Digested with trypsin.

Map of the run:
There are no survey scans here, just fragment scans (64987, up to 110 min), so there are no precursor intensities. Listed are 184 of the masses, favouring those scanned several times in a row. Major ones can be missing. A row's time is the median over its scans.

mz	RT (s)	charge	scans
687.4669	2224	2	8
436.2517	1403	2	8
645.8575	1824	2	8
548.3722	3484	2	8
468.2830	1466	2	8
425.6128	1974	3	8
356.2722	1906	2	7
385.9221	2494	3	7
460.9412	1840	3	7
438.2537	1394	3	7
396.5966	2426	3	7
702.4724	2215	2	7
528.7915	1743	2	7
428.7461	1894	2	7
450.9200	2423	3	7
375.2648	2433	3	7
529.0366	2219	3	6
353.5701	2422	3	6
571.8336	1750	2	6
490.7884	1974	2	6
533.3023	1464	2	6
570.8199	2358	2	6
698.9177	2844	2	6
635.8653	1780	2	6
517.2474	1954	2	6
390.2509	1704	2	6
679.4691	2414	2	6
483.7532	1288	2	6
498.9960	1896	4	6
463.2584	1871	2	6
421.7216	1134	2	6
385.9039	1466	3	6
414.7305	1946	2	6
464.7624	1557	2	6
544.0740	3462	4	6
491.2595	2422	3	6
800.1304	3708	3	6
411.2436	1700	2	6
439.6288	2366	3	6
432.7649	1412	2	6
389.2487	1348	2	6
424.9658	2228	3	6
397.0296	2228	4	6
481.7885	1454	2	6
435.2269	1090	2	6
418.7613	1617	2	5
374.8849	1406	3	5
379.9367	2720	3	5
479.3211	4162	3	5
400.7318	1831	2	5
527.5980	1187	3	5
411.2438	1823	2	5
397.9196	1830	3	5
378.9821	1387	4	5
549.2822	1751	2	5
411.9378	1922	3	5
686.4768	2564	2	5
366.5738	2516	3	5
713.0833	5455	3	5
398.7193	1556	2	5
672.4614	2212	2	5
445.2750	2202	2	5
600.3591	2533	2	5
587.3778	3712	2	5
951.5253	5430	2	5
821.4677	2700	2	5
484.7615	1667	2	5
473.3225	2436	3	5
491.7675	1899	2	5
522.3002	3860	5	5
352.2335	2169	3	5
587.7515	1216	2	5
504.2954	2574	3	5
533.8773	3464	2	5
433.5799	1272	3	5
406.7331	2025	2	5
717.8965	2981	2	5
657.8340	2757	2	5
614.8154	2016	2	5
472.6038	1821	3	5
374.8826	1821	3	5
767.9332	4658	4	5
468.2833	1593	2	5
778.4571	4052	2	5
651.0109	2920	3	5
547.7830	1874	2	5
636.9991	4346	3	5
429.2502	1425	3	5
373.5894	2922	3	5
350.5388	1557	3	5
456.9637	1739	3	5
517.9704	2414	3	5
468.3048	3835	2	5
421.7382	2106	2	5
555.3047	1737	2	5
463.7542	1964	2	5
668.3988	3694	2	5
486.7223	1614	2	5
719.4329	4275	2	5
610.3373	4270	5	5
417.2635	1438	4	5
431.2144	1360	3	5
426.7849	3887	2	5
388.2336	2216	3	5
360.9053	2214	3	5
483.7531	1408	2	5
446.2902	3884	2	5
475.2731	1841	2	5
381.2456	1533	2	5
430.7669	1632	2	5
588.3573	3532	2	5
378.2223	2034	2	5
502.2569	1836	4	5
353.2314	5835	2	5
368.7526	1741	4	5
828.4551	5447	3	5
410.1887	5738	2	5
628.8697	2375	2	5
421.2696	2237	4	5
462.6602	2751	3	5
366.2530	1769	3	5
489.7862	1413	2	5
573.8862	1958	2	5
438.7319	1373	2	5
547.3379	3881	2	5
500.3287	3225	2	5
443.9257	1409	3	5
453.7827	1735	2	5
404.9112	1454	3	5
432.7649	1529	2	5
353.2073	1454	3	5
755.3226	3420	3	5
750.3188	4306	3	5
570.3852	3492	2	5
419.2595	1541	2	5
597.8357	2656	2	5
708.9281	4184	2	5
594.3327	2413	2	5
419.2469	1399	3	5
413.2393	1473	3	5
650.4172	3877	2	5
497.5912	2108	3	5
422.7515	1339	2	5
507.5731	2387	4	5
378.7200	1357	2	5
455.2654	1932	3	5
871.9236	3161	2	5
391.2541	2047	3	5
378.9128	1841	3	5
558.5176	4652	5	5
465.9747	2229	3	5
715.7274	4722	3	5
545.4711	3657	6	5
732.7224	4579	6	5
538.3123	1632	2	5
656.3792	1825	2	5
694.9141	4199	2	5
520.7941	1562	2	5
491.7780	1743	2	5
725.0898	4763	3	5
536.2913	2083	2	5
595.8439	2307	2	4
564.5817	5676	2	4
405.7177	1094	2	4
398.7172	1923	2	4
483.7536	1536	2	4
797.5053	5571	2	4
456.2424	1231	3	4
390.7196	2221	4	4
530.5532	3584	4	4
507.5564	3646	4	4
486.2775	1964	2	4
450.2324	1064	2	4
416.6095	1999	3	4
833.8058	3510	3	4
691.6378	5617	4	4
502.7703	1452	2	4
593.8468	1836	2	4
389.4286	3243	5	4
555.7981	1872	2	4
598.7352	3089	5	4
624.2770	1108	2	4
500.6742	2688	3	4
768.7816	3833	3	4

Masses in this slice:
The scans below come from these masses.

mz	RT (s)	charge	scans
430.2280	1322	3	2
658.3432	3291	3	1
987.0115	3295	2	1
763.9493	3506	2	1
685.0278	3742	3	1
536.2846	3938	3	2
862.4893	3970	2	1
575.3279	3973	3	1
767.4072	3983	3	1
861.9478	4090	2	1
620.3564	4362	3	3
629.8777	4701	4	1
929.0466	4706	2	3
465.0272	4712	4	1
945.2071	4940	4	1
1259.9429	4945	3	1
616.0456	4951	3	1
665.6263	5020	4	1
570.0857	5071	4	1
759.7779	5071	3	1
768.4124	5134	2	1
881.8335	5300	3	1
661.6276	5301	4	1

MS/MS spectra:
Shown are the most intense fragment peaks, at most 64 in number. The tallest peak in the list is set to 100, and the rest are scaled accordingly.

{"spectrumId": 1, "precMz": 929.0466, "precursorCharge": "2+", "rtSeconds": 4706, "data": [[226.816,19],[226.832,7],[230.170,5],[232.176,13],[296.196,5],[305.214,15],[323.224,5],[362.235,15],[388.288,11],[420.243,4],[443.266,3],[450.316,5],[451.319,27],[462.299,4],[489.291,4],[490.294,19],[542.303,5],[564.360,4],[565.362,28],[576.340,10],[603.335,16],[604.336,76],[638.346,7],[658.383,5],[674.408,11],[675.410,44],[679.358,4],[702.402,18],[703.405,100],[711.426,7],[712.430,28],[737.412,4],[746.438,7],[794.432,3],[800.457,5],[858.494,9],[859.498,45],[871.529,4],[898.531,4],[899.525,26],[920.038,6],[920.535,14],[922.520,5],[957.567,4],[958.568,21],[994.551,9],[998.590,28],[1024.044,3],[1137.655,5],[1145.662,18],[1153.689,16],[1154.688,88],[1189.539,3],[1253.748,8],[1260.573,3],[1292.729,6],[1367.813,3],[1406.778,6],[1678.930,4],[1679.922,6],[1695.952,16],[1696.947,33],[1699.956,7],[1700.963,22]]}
Proposed peptide: [+304.2071]-GQNVPVVFFNK[+304.2071] 99%
Matched peaks: 296.196 int. VPV, 305.214 whole tag, 362.235 b(1), 443.266 int. PVVF, 451.319 y(1), 462.299 a(2), 490.294 b(2), 565.362 y(2), 576.340 a(3), 604.336 b(3), 675.410 a(4), 703.405 b(4), 712.430 y(3), 800.457 b(5), 859.498 y(4), 871.529 a(6), 899.525 b(6), 920.038 prec-H2O 2+, 920.535 prec-NH3 2+, 958.568 y(5), 998.590 b(7), 1137.655 y(7)-NH3, 1145.662 b(8), 1154.688 y(7), 1253.748 y(8), 1292.729 b(9), 1406.778 b(10)

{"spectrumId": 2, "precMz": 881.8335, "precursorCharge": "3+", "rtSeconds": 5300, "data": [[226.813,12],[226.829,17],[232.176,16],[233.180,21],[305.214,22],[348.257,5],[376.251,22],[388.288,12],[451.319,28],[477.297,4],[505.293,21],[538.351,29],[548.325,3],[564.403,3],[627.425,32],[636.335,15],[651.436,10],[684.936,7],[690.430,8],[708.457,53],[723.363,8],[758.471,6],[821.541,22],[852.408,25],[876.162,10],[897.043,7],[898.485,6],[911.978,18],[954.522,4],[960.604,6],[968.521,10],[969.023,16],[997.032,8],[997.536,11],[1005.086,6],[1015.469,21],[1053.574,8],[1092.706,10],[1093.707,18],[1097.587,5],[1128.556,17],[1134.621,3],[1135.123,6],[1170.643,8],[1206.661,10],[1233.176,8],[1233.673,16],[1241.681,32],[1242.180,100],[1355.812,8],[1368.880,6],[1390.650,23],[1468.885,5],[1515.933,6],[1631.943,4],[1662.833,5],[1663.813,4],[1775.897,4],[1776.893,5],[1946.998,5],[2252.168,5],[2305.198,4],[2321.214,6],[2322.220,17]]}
Proposed peptide: [+304.2071]-AEMSEYLFDK[+304.2071]LGLSK[+304.2071] 99%
Matched peaks: 305.214 whole tag, 348.257 a(1), 376.251 b(1), 451.319 y(1), 477.297 a(2), 505.293 b(2), 538.351 y(2), 627.425 y(6) 2+, 636.335 b(3), 651.436 y(3), 684.936 y(7) 2+, 708.457 y(4), 723.363 b(4), 758.471 y(8) 2+, 821.541 y(5), 852.408 b(5), 876.162 prec-NH3 3+, 911.978 b(10) 2+, 968.521 b(11) 2+, 969.023 b(11) 2+ M+1, 997.032 b(12) 2+, 997.536 b(12) 2+ M+1, 1015.469 b(6), 1053.574 b(13) 2+, 1128.556 b(7), 1134.621 y(14) 2+, 1135.123 y(14) 2+ M+1, 1368.880 y(7), 1390.650 b(9), 1515.933 y(8)

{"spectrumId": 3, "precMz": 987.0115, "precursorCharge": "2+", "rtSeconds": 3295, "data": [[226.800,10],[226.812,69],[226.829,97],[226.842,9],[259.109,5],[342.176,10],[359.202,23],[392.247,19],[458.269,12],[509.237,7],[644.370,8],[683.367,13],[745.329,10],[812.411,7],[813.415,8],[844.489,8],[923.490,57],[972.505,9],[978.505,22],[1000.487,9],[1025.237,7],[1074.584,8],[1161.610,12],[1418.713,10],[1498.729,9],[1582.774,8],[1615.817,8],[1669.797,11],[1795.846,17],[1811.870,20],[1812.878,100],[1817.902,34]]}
Proposed peptide: [+304.2071]-SYQESTESISVVPSR 99%
Matched peaks: 342.176 y(3)-NH3, 359.202 y(3), 392.247 b(1), 458.269 y(4), 644.370 y(6), 683.367 b(3), 812.411 b(4), 844.489 y(8), 978.505 prec-NH3 2+, 1000.487 b(6), 1074.584 y(10), 1161.610 y(11), 1418.713 y(13), 1498.729 b(11)-NH3

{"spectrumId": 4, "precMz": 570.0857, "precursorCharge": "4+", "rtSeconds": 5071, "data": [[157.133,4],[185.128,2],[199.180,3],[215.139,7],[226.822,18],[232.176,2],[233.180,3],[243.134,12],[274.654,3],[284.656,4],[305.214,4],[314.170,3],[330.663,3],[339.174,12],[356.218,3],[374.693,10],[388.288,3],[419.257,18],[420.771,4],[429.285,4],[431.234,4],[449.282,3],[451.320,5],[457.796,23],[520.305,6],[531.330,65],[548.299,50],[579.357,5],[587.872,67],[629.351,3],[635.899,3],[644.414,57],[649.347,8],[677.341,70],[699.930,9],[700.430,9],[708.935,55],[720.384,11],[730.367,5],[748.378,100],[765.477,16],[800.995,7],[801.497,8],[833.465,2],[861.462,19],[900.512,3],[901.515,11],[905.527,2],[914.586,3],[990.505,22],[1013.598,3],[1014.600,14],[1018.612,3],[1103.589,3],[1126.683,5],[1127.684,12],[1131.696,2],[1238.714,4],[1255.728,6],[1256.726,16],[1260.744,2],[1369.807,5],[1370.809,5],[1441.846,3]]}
Proposed peptide: [+304.2071]-NEEALELLFGHLRK[+304.2071] 99%
Matched peaks: 157.133 int. AL-CO, 185.128 int. AL, 215.139 int. LE-CO, 243.134 int. LE, 305.214 whole tag, 314.170 int. EAL, 356.218 int. LEL, 419.257 b(1), 420.771 y(4)-NH3 2+, 429.285 y(4) 2+, 449.282 y(5)-NH3 2+, 451.320 y(1), 457.796 y(5) 2+, 520.305 a(2), 531.330 y(6) 2+, 548.299 b(2), 579.357 y(7)-NH3 2+, 587.872 y(7) 2+, 635.899 y(8)-NH3 2+, 644.414 y(8) 2+, 649.347 a(3), 677.341 b(3), 699.930 y(9)-H2O 2+, 700.430 y(9)-H2O 2+ M+1, 708.935 y(9) 2+, 720.384 a(4), 730.367 b(4)-H2O, 748.378 b(4), 765.477 y(10) 2+, 800.995 y(11) 2+, 801.497 y(11) 2+ M+1, 833.465 a(5), 861.462 b(5), 914.586 y(5), 990.505 b(6), 1103.589 b(7)

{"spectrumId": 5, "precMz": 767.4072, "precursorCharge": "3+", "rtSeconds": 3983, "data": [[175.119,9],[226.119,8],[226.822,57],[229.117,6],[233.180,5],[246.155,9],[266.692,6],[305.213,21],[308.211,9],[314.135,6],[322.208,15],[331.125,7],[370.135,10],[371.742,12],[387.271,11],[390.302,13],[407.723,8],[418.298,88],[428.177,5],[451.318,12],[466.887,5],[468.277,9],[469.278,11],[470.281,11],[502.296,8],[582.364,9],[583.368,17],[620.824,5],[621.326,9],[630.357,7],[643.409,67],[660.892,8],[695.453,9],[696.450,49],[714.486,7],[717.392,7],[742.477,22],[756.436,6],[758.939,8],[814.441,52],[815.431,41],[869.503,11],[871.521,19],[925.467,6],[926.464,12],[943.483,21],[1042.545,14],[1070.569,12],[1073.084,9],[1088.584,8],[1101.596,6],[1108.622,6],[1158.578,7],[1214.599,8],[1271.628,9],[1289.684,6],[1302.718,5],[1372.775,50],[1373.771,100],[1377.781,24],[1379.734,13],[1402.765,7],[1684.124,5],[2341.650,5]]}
Proposed peptide: [+304.2071]-LPQVEGTGGDVQ[+0.9840]PSQDLVR 99%
Matched peaks: 175.119 y(1), 305.213 whole tag, 314.135 int. Q[+0.9840]PS, 331.125 int. SQD, 387.271 y(3), 390.302 a(1), 407.723 y(7) 2+, 418.298 b(1), 428.177 int. PSQD, 502.296 y(4), 630.357 y(5), 643.409 b(3), 714.486 a(4), 717.392 y(6), 742.477 b(4), 814.441 y(7), 871.521 b(5), 925.467 y(8)-H2O, 926.464 y(8)-NH3, 943.483 y(8), 1042.545 y(9), 1214.599 y(11), 1271.628 y(12)

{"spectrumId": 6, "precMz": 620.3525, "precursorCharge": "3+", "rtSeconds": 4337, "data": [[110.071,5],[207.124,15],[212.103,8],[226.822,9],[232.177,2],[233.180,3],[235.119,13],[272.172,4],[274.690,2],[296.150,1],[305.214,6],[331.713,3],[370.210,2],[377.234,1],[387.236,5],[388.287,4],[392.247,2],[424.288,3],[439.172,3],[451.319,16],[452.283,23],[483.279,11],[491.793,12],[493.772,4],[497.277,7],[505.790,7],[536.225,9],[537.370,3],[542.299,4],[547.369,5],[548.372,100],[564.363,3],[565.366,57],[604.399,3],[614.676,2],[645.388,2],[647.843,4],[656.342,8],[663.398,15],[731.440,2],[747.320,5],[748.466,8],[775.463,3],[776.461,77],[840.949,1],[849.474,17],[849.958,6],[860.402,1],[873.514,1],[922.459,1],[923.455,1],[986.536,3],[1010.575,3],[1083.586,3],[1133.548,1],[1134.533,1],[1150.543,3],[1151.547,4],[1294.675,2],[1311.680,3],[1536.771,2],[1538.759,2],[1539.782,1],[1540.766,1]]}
Proposed peptide: [+304.2071]-FLPNPHWDPK[+304.2071] 99%
Matched peaks: 110.071 imm. H, 207.124 int. PH-CO, 212.103 int. PN, 235.119 int. PH, 274.690 y(2) 2+, 305.214 whole tag, 424.288 a(1), 439.172 int. HWD, 451.319 y(1), 452.283 b(1), 493.772 y(5) 2+, 497.277 b(6)-NH3 2+, 505.790 b(6) 2+, 536.225 int. PHWD, 537.370 a(2), 542.299 y(6) 2+, 548.372 y(2), 565.366 b(2), 614.676 prec-NH3 3+, 645.388 y(3)-H2O, 647.843 y(8) 2+, 656.342 b(8) 2+, 663.398 y(3), 747.320 int. PNPHWD, 748.466 a(4), 776.461 b(4), 849.474 y(4), 873.514 b(5), 986.536 y(5), 1010.575 b(6), 1083.586 y(6), 1294.675 y(8), 1311.680 b(8)

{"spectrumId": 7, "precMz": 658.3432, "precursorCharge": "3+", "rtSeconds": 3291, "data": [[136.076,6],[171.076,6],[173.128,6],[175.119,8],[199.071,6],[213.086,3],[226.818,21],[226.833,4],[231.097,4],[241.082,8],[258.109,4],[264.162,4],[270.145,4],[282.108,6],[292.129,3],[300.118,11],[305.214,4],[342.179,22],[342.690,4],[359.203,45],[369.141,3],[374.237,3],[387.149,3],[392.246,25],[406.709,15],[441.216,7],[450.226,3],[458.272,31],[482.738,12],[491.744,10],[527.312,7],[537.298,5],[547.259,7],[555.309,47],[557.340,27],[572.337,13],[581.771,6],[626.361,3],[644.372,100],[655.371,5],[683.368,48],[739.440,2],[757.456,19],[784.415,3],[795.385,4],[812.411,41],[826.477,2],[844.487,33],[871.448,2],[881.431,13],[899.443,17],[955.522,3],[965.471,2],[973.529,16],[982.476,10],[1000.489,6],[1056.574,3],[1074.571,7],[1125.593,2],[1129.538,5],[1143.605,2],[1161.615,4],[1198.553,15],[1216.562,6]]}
Same neutral mass as scan 3, in a different charge state and at about the same time. Recurring here: that scan's b(4), b(6), y(3), y(4), y(6), y(8), y(10) and y(11).
Proposed peptide: [+304.2071]-SYQESTESISVVPSR 99%
Matched peaks: 136.076 imm. Y, 175.119 y(1), 213.086 int. TE-H2O, 231.097 int. TE, 258.109 int. QE, 292.129 int. YQ, 305.214 whole tag, 342.179 y(3)-NH3, 359.203 y(3), 392.246 b(1), 458.272 y(4), 527.312 a(2), 537.298 b(2)-H2O, 555.309 b(2), 557.340 y(5), 626.361 y(6)-H2O, 644.372 y(6), 655.371 a(3), 683.368 b(3), 739.440 y(7)-H2O, 757.456 y(7), 784.415 a(4), 795.385 b(4)-NH3, 812.411 b(4), 826.477 y(8)-H2O, 844.487 y(8), 871.448 a(5), 881.431 b(5)-H2O, 899.443 b(5), 955.522 y(9)-H2O, 973.529 y(9), 982.476 b(6)-H2O, 1000.489 b(6), 1056.574 y(10)-H2O, 1074.571 y(10), 1129.538 b(7), 1143.605 y(11)-H2O, 1161.615 y(11), 1198.553 b(8)-H2O, 1216.562 b(8)

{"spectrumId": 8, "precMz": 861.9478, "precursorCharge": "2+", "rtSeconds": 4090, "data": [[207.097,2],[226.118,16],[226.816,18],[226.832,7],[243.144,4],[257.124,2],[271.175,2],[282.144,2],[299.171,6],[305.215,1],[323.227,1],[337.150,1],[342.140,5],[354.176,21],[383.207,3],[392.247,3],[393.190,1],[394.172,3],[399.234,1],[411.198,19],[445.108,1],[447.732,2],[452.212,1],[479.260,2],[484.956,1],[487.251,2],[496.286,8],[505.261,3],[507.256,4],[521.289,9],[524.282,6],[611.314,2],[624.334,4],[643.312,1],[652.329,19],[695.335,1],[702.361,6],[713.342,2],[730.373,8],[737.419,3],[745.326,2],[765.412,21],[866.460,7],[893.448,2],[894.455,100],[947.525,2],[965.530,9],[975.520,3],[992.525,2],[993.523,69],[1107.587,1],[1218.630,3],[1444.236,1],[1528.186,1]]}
Proposed peptide: [+304.2071]-SEMLEVPQQGIST 99%
Matched peaks: 207.097 y(2), 226.118 int. PQ, 257.124 int. QQ, 299.171 int. QGI, 305.215 whole tag, 354.176 int. PQQ, 392.247 b(1), 411.198 int. PQQG, 487.251 y(5)-H2O, 505.261 y(5), 521.289 b(2), 524.282 int. PQQGI, 611.314 int. PQQGIS, 624.334 a(3), 652.329 b(3), 713.342 y(7)-NH3, 730.373 y(7), 737.419 a(4), 765.412 b(4), 866.460 a(5), 894.455 b(5), 965.530 a(6), 975.520 b(6)-H2O, 993.523 b(6), 1218.630 b(8)

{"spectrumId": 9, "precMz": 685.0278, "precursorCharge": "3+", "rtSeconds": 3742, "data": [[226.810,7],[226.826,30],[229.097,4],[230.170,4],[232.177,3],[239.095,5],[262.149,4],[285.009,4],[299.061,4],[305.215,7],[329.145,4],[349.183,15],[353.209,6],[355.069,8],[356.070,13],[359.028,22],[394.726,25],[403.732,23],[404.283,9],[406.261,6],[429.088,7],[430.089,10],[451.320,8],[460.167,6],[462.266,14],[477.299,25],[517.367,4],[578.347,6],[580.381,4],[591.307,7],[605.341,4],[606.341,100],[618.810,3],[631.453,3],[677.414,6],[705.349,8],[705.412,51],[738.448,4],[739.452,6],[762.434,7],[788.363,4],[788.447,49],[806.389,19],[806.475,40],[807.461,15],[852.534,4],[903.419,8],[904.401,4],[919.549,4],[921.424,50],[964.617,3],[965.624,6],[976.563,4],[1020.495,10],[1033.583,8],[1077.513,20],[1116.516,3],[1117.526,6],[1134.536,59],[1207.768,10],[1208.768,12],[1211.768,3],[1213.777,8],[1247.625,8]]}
Proposed peptide: [+304.2071]-TAEVTLGGVDTNELSSR 99%
Matched peaks: 262.149 y(2), 305.215 whole tag, 329.145 int. GGVD, 349.183 y(3), 406.261 b(1), 460.167 int. DTNE, 462.266 y(4), 477.299 b(2), 578.347 a(3), 591.307 y(5), 606.341 b(3), 677.414 a(4), 705.349 y(6), 705.412 b(4), 788.447 b(5)-H2O, 806.389 y(7), 903.419 y(8)-H2O, 904.401 y(8)-NH3, 919.549 b(6), 921.424 y(8), 976.563 b(7), 1020.495 y(9), 1033.583 b(8), 1077.513 y(10), 1116.516 y(11)-H2O, 1134.536 y(11), 1247.625 y(12)

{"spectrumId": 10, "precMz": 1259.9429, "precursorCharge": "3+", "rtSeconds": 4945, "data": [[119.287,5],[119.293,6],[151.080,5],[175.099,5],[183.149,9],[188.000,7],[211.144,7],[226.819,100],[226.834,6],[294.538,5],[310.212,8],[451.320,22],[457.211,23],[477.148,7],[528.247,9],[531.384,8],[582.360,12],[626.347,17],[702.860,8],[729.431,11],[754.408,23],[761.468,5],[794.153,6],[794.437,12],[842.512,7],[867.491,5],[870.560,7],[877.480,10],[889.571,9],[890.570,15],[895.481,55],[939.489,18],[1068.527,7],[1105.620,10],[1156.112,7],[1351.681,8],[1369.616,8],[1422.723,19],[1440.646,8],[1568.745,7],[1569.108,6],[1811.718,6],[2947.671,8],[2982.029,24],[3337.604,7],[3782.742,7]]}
Proposed peptide: [+304.2071]-GYTPATPIMDAPIVYEEGGAADDAEGQGDMK[+304.2071] 90%
Matched peaks: 183.149 int. PI-CO, 211.144 int. PI, 310.212 int. PIV, 451.320 y(1), 457.211 int. PIMD, 528.247 int. PIMDA, 582.360 y(2), 626.347 b(3), 754.408 y(4), 794.437 b(5), 867.491 a(6), 877.480 b(6)-H2O, 895.481 b(6), 939.489 y(6), 1068.527 y(7), 1105.620 b(8), 1351.681 b(10), 1369.616 y(10), 1422.723 b(11), 1440.646 y(11)

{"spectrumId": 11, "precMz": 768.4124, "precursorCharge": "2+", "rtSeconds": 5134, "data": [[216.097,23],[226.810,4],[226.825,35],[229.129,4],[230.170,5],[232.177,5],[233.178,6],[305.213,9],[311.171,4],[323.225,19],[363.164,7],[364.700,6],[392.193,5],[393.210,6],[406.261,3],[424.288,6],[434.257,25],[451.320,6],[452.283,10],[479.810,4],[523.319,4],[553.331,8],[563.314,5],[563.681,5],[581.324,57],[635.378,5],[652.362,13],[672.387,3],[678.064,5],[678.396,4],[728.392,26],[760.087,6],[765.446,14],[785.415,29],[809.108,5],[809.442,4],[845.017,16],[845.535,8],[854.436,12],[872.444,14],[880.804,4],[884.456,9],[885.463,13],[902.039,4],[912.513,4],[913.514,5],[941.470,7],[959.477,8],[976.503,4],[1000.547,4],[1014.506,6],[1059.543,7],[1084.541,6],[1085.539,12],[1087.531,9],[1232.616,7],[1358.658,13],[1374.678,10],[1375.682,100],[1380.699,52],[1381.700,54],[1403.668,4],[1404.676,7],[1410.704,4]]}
Proposed peptide: [+304.2071]-FAELFSQYAR 90%
Matched peaks: 229.129 y(2)-NH3, 305.213 whole tag, 392.193 y(3)-NH3, 424.288 a(1), 452.283 b(1), 523.319 b(2), 652.362 b(3), 765.446 b(4), 884.456 y(7), 912.513 b(5), 913.514 b(5) M+1, 1084.541 y(9)

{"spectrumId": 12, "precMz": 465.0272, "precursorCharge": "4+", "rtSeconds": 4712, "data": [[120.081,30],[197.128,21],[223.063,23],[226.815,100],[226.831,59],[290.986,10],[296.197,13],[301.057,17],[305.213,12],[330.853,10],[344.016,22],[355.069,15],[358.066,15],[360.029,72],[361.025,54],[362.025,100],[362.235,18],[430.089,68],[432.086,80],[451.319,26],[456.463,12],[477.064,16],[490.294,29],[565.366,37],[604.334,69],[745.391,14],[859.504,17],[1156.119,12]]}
The same neutral mass as scan 1, in a different charge state and at about the same time. The peaks in common include scan 1's b(1), b(2), b(3), y(1), y(2) and y(4).
Proposed peptide: [+304.2071]-GQNVPVVFFNK[+304.2071] 99%
Matched peaks: 120.081 imm. F, 296.197 int. VPV, 305.213 whole tag, 362.235 b(1), 451.319 y(1), 490.294 b(2), 565.366 y(2), 604.334 b(3), 859.504 y(4)

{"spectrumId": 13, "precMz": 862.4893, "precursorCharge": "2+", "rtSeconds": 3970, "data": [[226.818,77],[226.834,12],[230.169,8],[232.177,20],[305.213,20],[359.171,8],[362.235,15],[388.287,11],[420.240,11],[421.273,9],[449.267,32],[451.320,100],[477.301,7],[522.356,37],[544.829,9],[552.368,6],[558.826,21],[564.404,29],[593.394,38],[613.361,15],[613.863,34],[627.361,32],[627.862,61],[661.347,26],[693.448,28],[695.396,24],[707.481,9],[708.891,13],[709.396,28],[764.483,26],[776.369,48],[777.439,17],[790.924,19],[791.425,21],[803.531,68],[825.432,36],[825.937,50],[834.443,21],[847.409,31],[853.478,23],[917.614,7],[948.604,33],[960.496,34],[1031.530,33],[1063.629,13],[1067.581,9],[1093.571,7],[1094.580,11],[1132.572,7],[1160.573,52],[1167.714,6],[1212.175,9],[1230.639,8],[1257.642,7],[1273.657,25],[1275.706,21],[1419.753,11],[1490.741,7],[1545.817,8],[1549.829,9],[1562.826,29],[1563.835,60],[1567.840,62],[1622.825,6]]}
Proposed peptide: [+304.2071]-GSPDDALAEIK[+304.2071] 99%
Matched peaks: 305.213 whole tag, 362.235 b(1), 421.273 a(2), 449.267 b(2), 451.320 y(1), 564.404 y(2), 661.347 b(4), 693.448 y(3), 764.483 y(4), 776.369 b(5), 847.409 b(6), 853.478 prec-H2O 2+, 948.604 y(6), 960.496 b(7), 1031.530 b(8), 1063.629 y(7), 1132.572 a(9), 1160.573 b(9), 1273.657 b(10), 1275.706 y(9)

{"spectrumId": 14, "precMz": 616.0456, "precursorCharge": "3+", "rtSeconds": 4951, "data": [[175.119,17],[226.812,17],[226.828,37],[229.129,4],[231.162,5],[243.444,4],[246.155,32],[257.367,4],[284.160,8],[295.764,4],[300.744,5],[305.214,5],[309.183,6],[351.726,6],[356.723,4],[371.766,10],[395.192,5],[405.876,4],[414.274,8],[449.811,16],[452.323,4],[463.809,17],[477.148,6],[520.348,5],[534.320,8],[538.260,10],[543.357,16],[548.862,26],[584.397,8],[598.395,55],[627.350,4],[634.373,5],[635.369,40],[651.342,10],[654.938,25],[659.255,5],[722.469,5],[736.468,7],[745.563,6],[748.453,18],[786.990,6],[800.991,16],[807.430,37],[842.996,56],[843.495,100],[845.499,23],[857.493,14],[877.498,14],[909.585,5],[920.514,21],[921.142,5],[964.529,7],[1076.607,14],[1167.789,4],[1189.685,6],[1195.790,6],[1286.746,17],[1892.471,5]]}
Proposed peptide: [+304.2071]-RVPLGVIGVIYEAR 99%
Matched peaks: 175.119 y(1), 229.129 y(2)-NH3, 231.162 b(1) 2+, 246.155 y(2), 305.214 whole tag, 414.274 b(5) 2+, 463.809 b(6) 2+, 520.348 b(7) 2+, 538.260 y(4), 543.357 b(2)-NH3, 548.862 b(8) 2+, 598.395 b(9) 2+, 635.369 y(12)-NH3 2+, 651.342 y(5), 654.938 b(10) 2+, 736.468 b(11) 2+, 800.991 b(12) 2+, 807.430 y(7), 909.585 b(6)-NH3, 920.514 y(8), 1076.607 y(10), 1167.789 a(9), 1189.685 y(11), 1195.790 b(9), 1286.746 y(12)

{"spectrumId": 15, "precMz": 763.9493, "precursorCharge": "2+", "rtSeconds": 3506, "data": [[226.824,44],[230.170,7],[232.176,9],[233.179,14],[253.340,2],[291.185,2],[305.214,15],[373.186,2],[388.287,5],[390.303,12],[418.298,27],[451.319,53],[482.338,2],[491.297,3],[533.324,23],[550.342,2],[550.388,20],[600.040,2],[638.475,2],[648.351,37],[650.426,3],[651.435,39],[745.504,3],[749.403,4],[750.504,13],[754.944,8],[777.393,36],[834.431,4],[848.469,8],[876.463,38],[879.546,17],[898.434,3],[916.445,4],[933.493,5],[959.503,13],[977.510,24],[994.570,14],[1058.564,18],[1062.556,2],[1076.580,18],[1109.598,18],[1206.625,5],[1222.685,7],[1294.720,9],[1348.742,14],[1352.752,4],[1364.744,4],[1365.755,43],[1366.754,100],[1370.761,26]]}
Proposed peptide: [+304.2071]-IDDEVTVK[+304.2071] 99%
Matched peaks: 305.214 whole tag, 390.303 a(1), 418.298 b(1), 451.319 y(1), 533.324 b(2), 550.388 y(2), 648.351 b(3), 651.435 y(3), 749.403 a(4), 750.504 y(4), 754.944 prec-H2O 2+, 777.393 b(4), 848.469 a(5), 876.463 b(5), 879.546 y(5), 959.503 b(6)-H2O, 977.510 b(6), 994.570 y(6), 1058.564 b(7)-H2O, 1076.580 b(7), 1109.598 y(7)

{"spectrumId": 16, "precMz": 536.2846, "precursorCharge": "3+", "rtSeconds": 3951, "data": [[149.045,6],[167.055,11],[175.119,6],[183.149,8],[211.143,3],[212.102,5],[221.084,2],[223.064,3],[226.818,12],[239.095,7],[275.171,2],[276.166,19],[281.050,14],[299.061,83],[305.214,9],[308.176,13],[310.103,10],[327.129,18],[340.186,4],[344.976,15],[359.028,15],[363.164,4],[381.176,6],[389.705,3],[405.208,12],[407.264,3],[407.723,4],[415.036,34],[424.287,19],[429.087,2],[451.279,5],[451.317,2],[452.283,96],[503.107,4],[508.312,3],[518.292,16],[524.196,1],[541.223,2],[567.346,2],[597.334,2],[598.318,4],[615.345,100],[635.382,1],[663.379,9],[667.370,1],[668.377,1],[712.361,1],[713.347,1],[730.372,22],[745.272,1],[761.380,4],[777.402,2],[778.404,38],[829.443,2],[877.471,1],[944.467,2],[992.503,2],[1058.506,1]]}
Proposed peptide: [+304.2071]-FPNDVDPIETR 99%
Matched peaks: 175.119 y(1), 183.149 int. PI-CO, 211.143 int. PI, 212.102 int. PN, 276.166 y(2), 305.214 whole tag, 308.176 y(5) 2+, 327.129 int. PND, 340.186 int. PIE, 405.208 y(3), 424.287 a(1), 452.283 b(1), 518.292 y(4), 541.223 int. PNDVD, 597.334 y(5)-H2O, 598.318 y(5)-NH3, 615.345 y(5), 635.382 a(3), 663.379 b(3), 712.361 y(6)-H2O, 713.347 y(6)-NH3, 730.372 y(6), 761.380 b(4)-NH3, 778.404 b(4), 829.443 y(7), 877.471 b(5), 944.467 y(8), 992.503 b(6), 1058.506 y(9)

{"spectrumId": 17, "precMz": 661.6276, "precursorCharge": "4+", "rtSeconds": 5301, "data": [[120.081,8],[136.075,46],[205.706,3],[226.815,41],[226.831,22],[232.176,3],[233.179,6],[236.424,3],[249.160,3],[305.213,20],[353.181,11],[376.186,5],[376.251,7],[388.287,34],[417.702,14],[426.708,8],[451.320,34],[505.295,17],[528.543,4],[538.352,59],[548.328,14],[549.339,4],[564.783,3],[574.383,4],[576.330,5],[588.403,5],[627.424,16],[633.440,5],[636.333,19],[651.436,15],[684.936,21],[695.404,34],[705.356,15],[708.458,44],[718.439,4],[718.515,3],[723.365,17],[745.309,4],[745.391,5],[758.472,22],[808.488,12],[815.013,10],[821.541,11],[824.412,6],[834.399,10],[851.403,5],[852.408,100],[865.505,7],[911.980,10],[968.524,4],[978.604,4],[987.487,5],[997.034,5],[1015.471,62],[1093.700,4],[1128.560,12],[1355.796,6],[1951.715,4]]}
Same neutral mass as scan 2, in a different charge state and at about the same time. Recurring here: scan 2's y(1), y(2), y(3), y(4), y(5), y(6) 2+, y(7) 2+ and y(8) 2+.
Proposed peptide: [+304.2071]-AEMSEYLFDK[+304.2071]LGLSK[+304.2071] 99%
Matched peaks: 120.081 imm. F, 136.075 imm. Y, 305.213 whole tag, 376.186 int. LFD, 376.251 b(1), 451.320 y(1), 505.295 b(2), 538.352 y(2), 627.424 y(6) 2+, 636.333 b(3), 651.436 y(3), 684.936 y(7) 2+, 695.404 int. FDK[+304.2071], 705.356 b(4)-H2O, 708.458 y(4), 718.439 int. DK[+304.2071]LG, 723.365 b(4), 758.472 y(8) 2+, 808.488 int. LFDK[+304.2071], 815.013 y(9) 2+, 821.541 y(5), 824.412 a(5), 834.399 b(5)-H2O, 852.408 b(5), 911.980 b(10) 2+, 968.524 b(11) 2+, 997.034 b(12) 2+, 1015.471 b(6), 1128.560 b(7)

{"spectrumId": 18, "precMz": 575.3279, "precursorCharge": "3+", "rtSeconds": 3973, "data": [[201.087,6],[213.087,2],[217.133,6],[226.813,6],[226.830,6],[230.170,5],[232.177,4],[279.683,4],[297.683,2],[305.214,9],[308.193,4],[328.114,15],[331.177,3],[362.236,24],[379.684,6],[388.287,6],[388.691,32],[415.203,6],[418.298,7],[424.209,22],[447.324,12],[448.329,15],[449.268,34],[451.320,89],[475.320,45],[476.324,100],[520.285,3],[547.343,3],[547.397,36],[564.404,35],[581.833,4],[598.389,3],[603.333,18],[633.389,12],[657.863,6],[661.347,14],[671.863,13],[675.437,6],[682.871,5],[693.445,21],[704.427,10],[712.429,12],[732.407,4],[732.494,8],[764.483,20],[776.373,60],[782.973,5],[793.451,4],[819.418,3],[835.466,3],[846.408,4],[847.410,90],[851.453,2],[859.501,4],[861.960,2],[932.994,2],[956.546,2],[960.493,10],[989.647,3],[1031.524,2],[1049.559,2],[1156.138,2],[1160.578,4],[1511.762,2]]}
The same neutral mass as scan 13, in a different charge state and at about the same time. Recurring here: scan 13's b(6), b(7), b(8), b(9), y(1), y(2), y(3) and y(4).
Proposed peptide: [+304.2071]-GSPDDALAEIK[+304.2071] 99%
Matched peaks: 201.087 int. AE, 213.087 int. PD, 305.214 whole tag, 328.114 int. PDD, 362.236 b(1), 449.268 b(2), 451.320 y(1), 564.404 y(2), 661.347 b(4), 675.437 y(3)-H2O, 693.445 y(3), 764.483 y(4), 776.373 b(5), 819.418 a(6), 847.410 b(6), 960.493 b(7), 1031.524 b(8), 1160.578 b(9)
Likely co-fragmented peptide: [+304.2071]-GITGAMVDRHPFGGFK[+304.2071] (4+), giving 475.320 b(2), 598.389 y(2), 633.389 b(4), 704.427 b(5), 712.429 y(4), 835.466 b(6), 859.501 y(5), 956.546 y(6), 1049.559 b(8)

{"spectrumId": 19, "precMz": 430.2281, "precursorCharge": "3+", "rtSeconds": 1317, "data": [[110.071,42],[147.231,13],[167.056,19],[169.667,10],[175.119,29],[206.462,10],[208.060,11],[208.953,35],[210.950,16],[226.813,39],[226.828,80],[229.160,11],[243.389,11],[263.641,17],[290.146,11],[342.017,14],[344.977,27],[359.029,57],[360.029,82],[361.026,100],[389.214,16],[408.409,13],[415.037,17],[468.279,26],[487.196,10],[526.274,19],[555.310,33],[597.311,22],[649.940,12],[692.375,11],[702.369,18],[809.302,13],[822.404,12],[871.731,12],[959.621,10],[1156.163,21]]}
Proposed peptide: [+304.2071]-YSHAHVDR 99%
Matched peaks: 110.071 imm. H, 175.119 y(1), 263.641 y(4) 2+, 290.146 y(2), 389.214 y(3), 468.279 b(1), 526.274 y(4), 555.310 b(2), 597.311 y(5), 692.375 b(3)

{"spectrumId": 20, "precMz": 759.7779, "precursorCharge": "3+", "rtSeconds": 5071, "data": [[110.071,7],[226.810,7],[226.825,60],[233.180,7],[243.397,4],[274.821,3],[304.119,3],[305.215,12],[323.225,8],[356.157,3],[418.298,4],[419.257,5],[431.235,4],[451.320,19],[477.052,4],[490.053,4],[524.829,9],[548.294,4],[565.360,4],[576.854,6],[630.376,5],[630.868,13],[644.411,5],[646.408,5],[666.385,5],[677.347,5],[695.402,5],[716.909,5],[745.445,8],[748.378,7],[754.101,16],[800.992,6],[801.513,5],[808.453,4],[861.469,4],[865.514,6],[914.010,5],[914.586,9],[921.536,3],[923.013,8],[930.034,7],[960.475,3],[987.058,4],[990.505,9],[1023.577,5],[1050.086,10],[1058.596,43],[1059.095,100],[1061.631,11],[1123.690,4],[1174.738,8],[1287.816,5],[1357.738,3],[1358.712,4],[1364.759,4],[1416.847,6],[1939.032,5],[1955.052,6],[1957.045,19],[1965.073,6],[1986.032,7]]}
Same neutral mass as scan 4, in a different charge state and at about the same time. Shared peaks include scan 4's b(3), b(4), b(5), b(6), y(1), y(5), y(8) 2+ and y(11) 2+.
Proposed peptide: [+304.2071]-NEEALELLFGHLRK[+304.2071] 99%
Matched peaks: 110.071 imm. H, 305.215 whole tag, 419.257 b(1), 451.320 y(1), 548.294 b(2), 644.411 y(8) 2+, 677.347 b(3), 748.378 b(4), 754.101 prec-NH3 3+, 800.992 y(11) 2+, 861.469 b(5), 865.514 y(12) 2+, 914.010 b(13) 2+, 914.586 y(5), 921.536 y(13)-NH3 2+, 930.034 y(13) 2+, 990.505 b(6), 1174.738 y(7), 1287.816 y(8), 1416.847 y(9)

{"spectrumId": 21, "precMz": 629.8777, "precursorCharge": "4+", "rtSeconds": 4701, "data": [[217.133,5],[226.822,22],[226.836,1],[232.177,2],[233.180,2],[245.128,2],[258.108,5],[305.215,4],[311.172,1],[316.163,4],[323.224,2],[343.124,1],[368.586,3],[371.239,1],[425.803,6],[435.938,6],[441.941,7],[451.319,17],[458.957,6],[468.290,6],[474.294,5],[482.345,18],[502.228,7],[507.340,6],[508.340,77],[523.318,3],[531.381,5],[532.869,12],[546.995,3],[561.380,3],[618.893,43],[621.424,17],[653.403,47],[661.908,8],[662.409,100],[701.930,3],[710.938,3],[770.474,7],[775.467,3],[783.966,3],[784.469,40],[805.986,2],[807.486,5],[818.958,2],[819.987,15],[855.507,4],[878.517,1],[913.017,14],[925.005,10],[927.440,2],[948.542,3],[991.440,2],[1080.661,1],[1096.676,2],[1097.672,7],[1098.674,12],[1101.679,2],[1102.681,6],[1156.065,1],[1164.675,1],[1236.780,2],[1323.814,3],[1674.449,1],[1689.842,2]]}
Proposed peptide: [+304.2071]-K[+304.2071]LLTGDSPFAAN[+0.9840]ALGK[+304.2071] 99%
Matched peaks: 217.133 int. PF-CO, 245.128 int. PF, 258.108 int. AAN[+0.9840], 305.215 whole tag, 316.163 int. PFA, 425.803 b(2) 2+, 451.319 y(1), 482.345 b(3) 2+, 502.228 int. PFAAN[+0.9840], 508.340 y(2), 532.869 b(4) 2+, 561.380 b(5) 2+, 618.893 b(6) 2+, 621.424 y(3), 653.403 b(7)-H2O 2+, 662.409 b(7) 2+, 701.930 b(8)-H2O 2+, 710.938 b(8) 2+, 775.467 b(9)-H2O 2+, 784.469 b(9) 2+, 807.486 y(5), 819.987 b(10) 2+, 855.507 b(11) 2+, 878.517 y(6), 913.017 b(12) 2+, 948.542 b(13) 2+, 1236.780 b(6), 1323.814 b(7)

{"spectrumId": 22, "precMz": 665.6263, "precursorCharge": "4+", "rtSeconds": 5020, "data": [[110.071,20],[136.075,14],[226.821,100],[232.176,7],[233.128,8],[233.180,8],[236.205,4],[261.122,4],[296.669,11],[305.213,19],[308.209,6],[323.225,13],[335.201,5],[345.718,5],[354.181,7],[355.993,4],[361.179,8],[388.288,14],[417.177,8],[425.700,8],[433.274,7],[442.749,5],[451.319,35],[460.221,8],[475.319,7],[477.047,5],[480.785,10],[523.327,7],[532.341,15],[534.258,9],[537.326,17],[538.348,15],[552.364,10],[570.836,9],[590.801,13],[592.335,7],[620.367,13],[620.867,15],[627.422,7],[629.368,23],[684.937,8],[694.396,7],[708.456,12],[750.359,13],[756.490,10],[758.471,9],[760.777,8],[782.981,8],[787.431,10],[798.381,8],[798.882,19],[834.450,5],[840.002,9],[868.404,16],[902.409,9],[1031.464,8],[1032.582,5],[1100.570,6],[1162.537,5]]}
Against scan 17, this peptide measures about 15.99 Da heavier. Recurring here: that scan's y(1), y(2), y(4), y(6) 2+, y(7) 2+ and y(8) 2+. Moved by the same mass: scan 17's b(5) to 868.404, b(6) to 1031.464.
Proposed peptide: [+304.2071]-AEM[+15.9949]SEYLFDK[+304.2071]LGLSK[+304.2071] 99%
Matched peaks: 136.075 imm. Y, 305.213 whole tag, 451.319 y(1), 538.348 y(2), 627.422 y(6) 2+, 684.937 y(7) 2+, 708.456 y(4), 758.471 y(8) 2+, 868.404 b(5), 1031.464 b(6)

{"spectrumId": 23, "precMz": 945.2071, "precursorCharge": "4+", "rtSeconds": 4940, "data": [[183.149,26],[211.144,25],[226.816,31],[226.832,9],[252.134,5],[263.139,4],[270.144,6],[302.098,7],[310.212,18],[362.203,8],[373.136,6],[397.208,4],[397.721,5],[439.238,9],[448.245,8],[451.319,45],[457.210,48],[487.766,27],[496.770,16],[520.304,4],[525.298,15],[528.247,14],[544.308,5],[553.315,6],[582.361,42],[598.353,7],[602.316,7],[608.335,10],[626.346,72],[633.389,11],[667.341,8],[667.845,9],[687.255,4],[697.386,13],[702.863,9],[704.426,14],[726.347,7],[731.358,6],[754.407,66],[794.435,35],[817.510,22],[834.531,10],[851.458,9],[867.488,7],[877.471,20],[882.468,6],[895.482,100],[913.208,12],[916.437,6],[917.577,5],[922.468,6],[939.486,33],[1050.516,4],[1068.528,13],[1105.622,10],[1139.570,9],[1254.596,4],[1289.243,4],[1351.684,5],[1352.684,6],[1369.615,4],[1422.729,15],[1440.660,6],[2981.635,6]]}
The same neutral mass as scan 10, at another charge and at about the same time. Shared peaks include that scan's b(11), y(1), y(2), y(4), y(6), y(7), y(10) and y(11).
Proposed peptide: [+304.2071]-GYTPATPIMDAPIVYEEGGAADDAEGQGDMK[+304.2071] 99%
Matched peaks: 183.149 int. PI-CO, 211.144 int. PI, 252.134 int. TPA-H2O, 263.139 int. VY, 270.144 int. TPA, 302.098 int. ADD, 310.212 int. PIV, 373.136 int. EEGG, 397.208 int. DAPI, 451.319 y(1), 457.210 int. PIMD, 525.298 b(2), 528.247 int. PIMDA, 582.361 y(2), 598.353 a(3), 602.316 int. PIVYE, 608.335 b(3)-H2O, 626.346 b(3), 697.386 y(3), 731.358 int. PIVYEE, 754.407 y(4), 794.435 b(5), 867.488 a(6), 877.471 b(6)-H2O, 882.468 y(5), 895.482 b(6), 922.468 y(6)-NH3, 939.486 y(6), 1050.516 y(7)-H2O, 1068.528 y(7), 1105.622 b(8), 1139.570 y(8), 1254.596 y(9), 1351.684 b(10), 1352.684 b(10) M+1, 1369.615 y(10), 1422.729 b(11), 1440.660 y(11)

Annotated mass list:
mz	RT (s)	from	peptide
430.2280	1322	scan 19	[+304.2071]-YSHAHVDR
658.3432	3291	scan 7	[+304.2071]-SYQESTESISVVPSR
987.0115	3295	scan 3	[+304.2071]-SYQESTESISVVPSR
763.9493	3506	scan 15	[+304.2071]-IDDEVTVK[+304.2071]
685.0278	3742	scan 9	[+304.2071]-TAEVTLGGVDTNELSSR
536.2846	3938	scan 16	[+304.2071]-FPNDVDPIETR
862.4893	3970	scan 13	[+304.2071]-GSPDDALAEIK[+304.2071]
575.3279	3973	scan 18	[+304.2071]-GSPDDALAEIK[+304.2071]
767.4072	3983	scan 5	[+304.2071]-LPQVEGTGGDVQ[+0.9840]PSQDLVR
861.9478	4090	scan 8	[+304.2071]-SEMLEVPQQGIST
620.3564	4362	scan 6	[+304.2071]-FLPNPHWDPK[+304.2071]
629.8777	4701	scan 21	[+304.2071]-K[+304.2071]LLTGDSPFAAN[+0.9840]ALGK[+304.2071]
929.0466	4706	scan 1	[+304.2071]-GQNVPVVFFNK[+304.2071]
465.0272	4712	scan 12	[+304.2071]-GQNVPVVFFNK[+304.2071]
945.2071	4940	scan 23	[+304.2071]-GYTPATPIMDAPIVYEEGGAADDAEGQGDMK[+304.2071]
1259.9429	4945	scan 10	[+304.2071]-GYTPATPIMDAPIVYEEGGAADDAEGQGDMK[+304.2071]
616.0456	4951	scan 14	[+304.2071]-RVPLGVIGVIYEAR
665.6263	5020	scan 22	[+304.2071]-AEM[+15.9949]SEYLFDK[+304.2071]LGLSK[+304.2071]
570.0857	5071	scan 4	[+304.2071]-NEEALELLFGHLRK[+304.2071]
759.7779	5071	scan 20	[+304.2071]-NEEALELLFGHLRK[+304.2071]
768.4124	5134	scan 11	[+304.2071]-FAELFSQYAR
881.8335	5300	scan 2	[+304.2071]-AEMSEYLFDK[+304.2071]LGLSK[+304.2071]
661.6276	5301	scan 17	[+304.2071]-AEMSEYLFDK[+304.2071]LGLSK[+304.2071]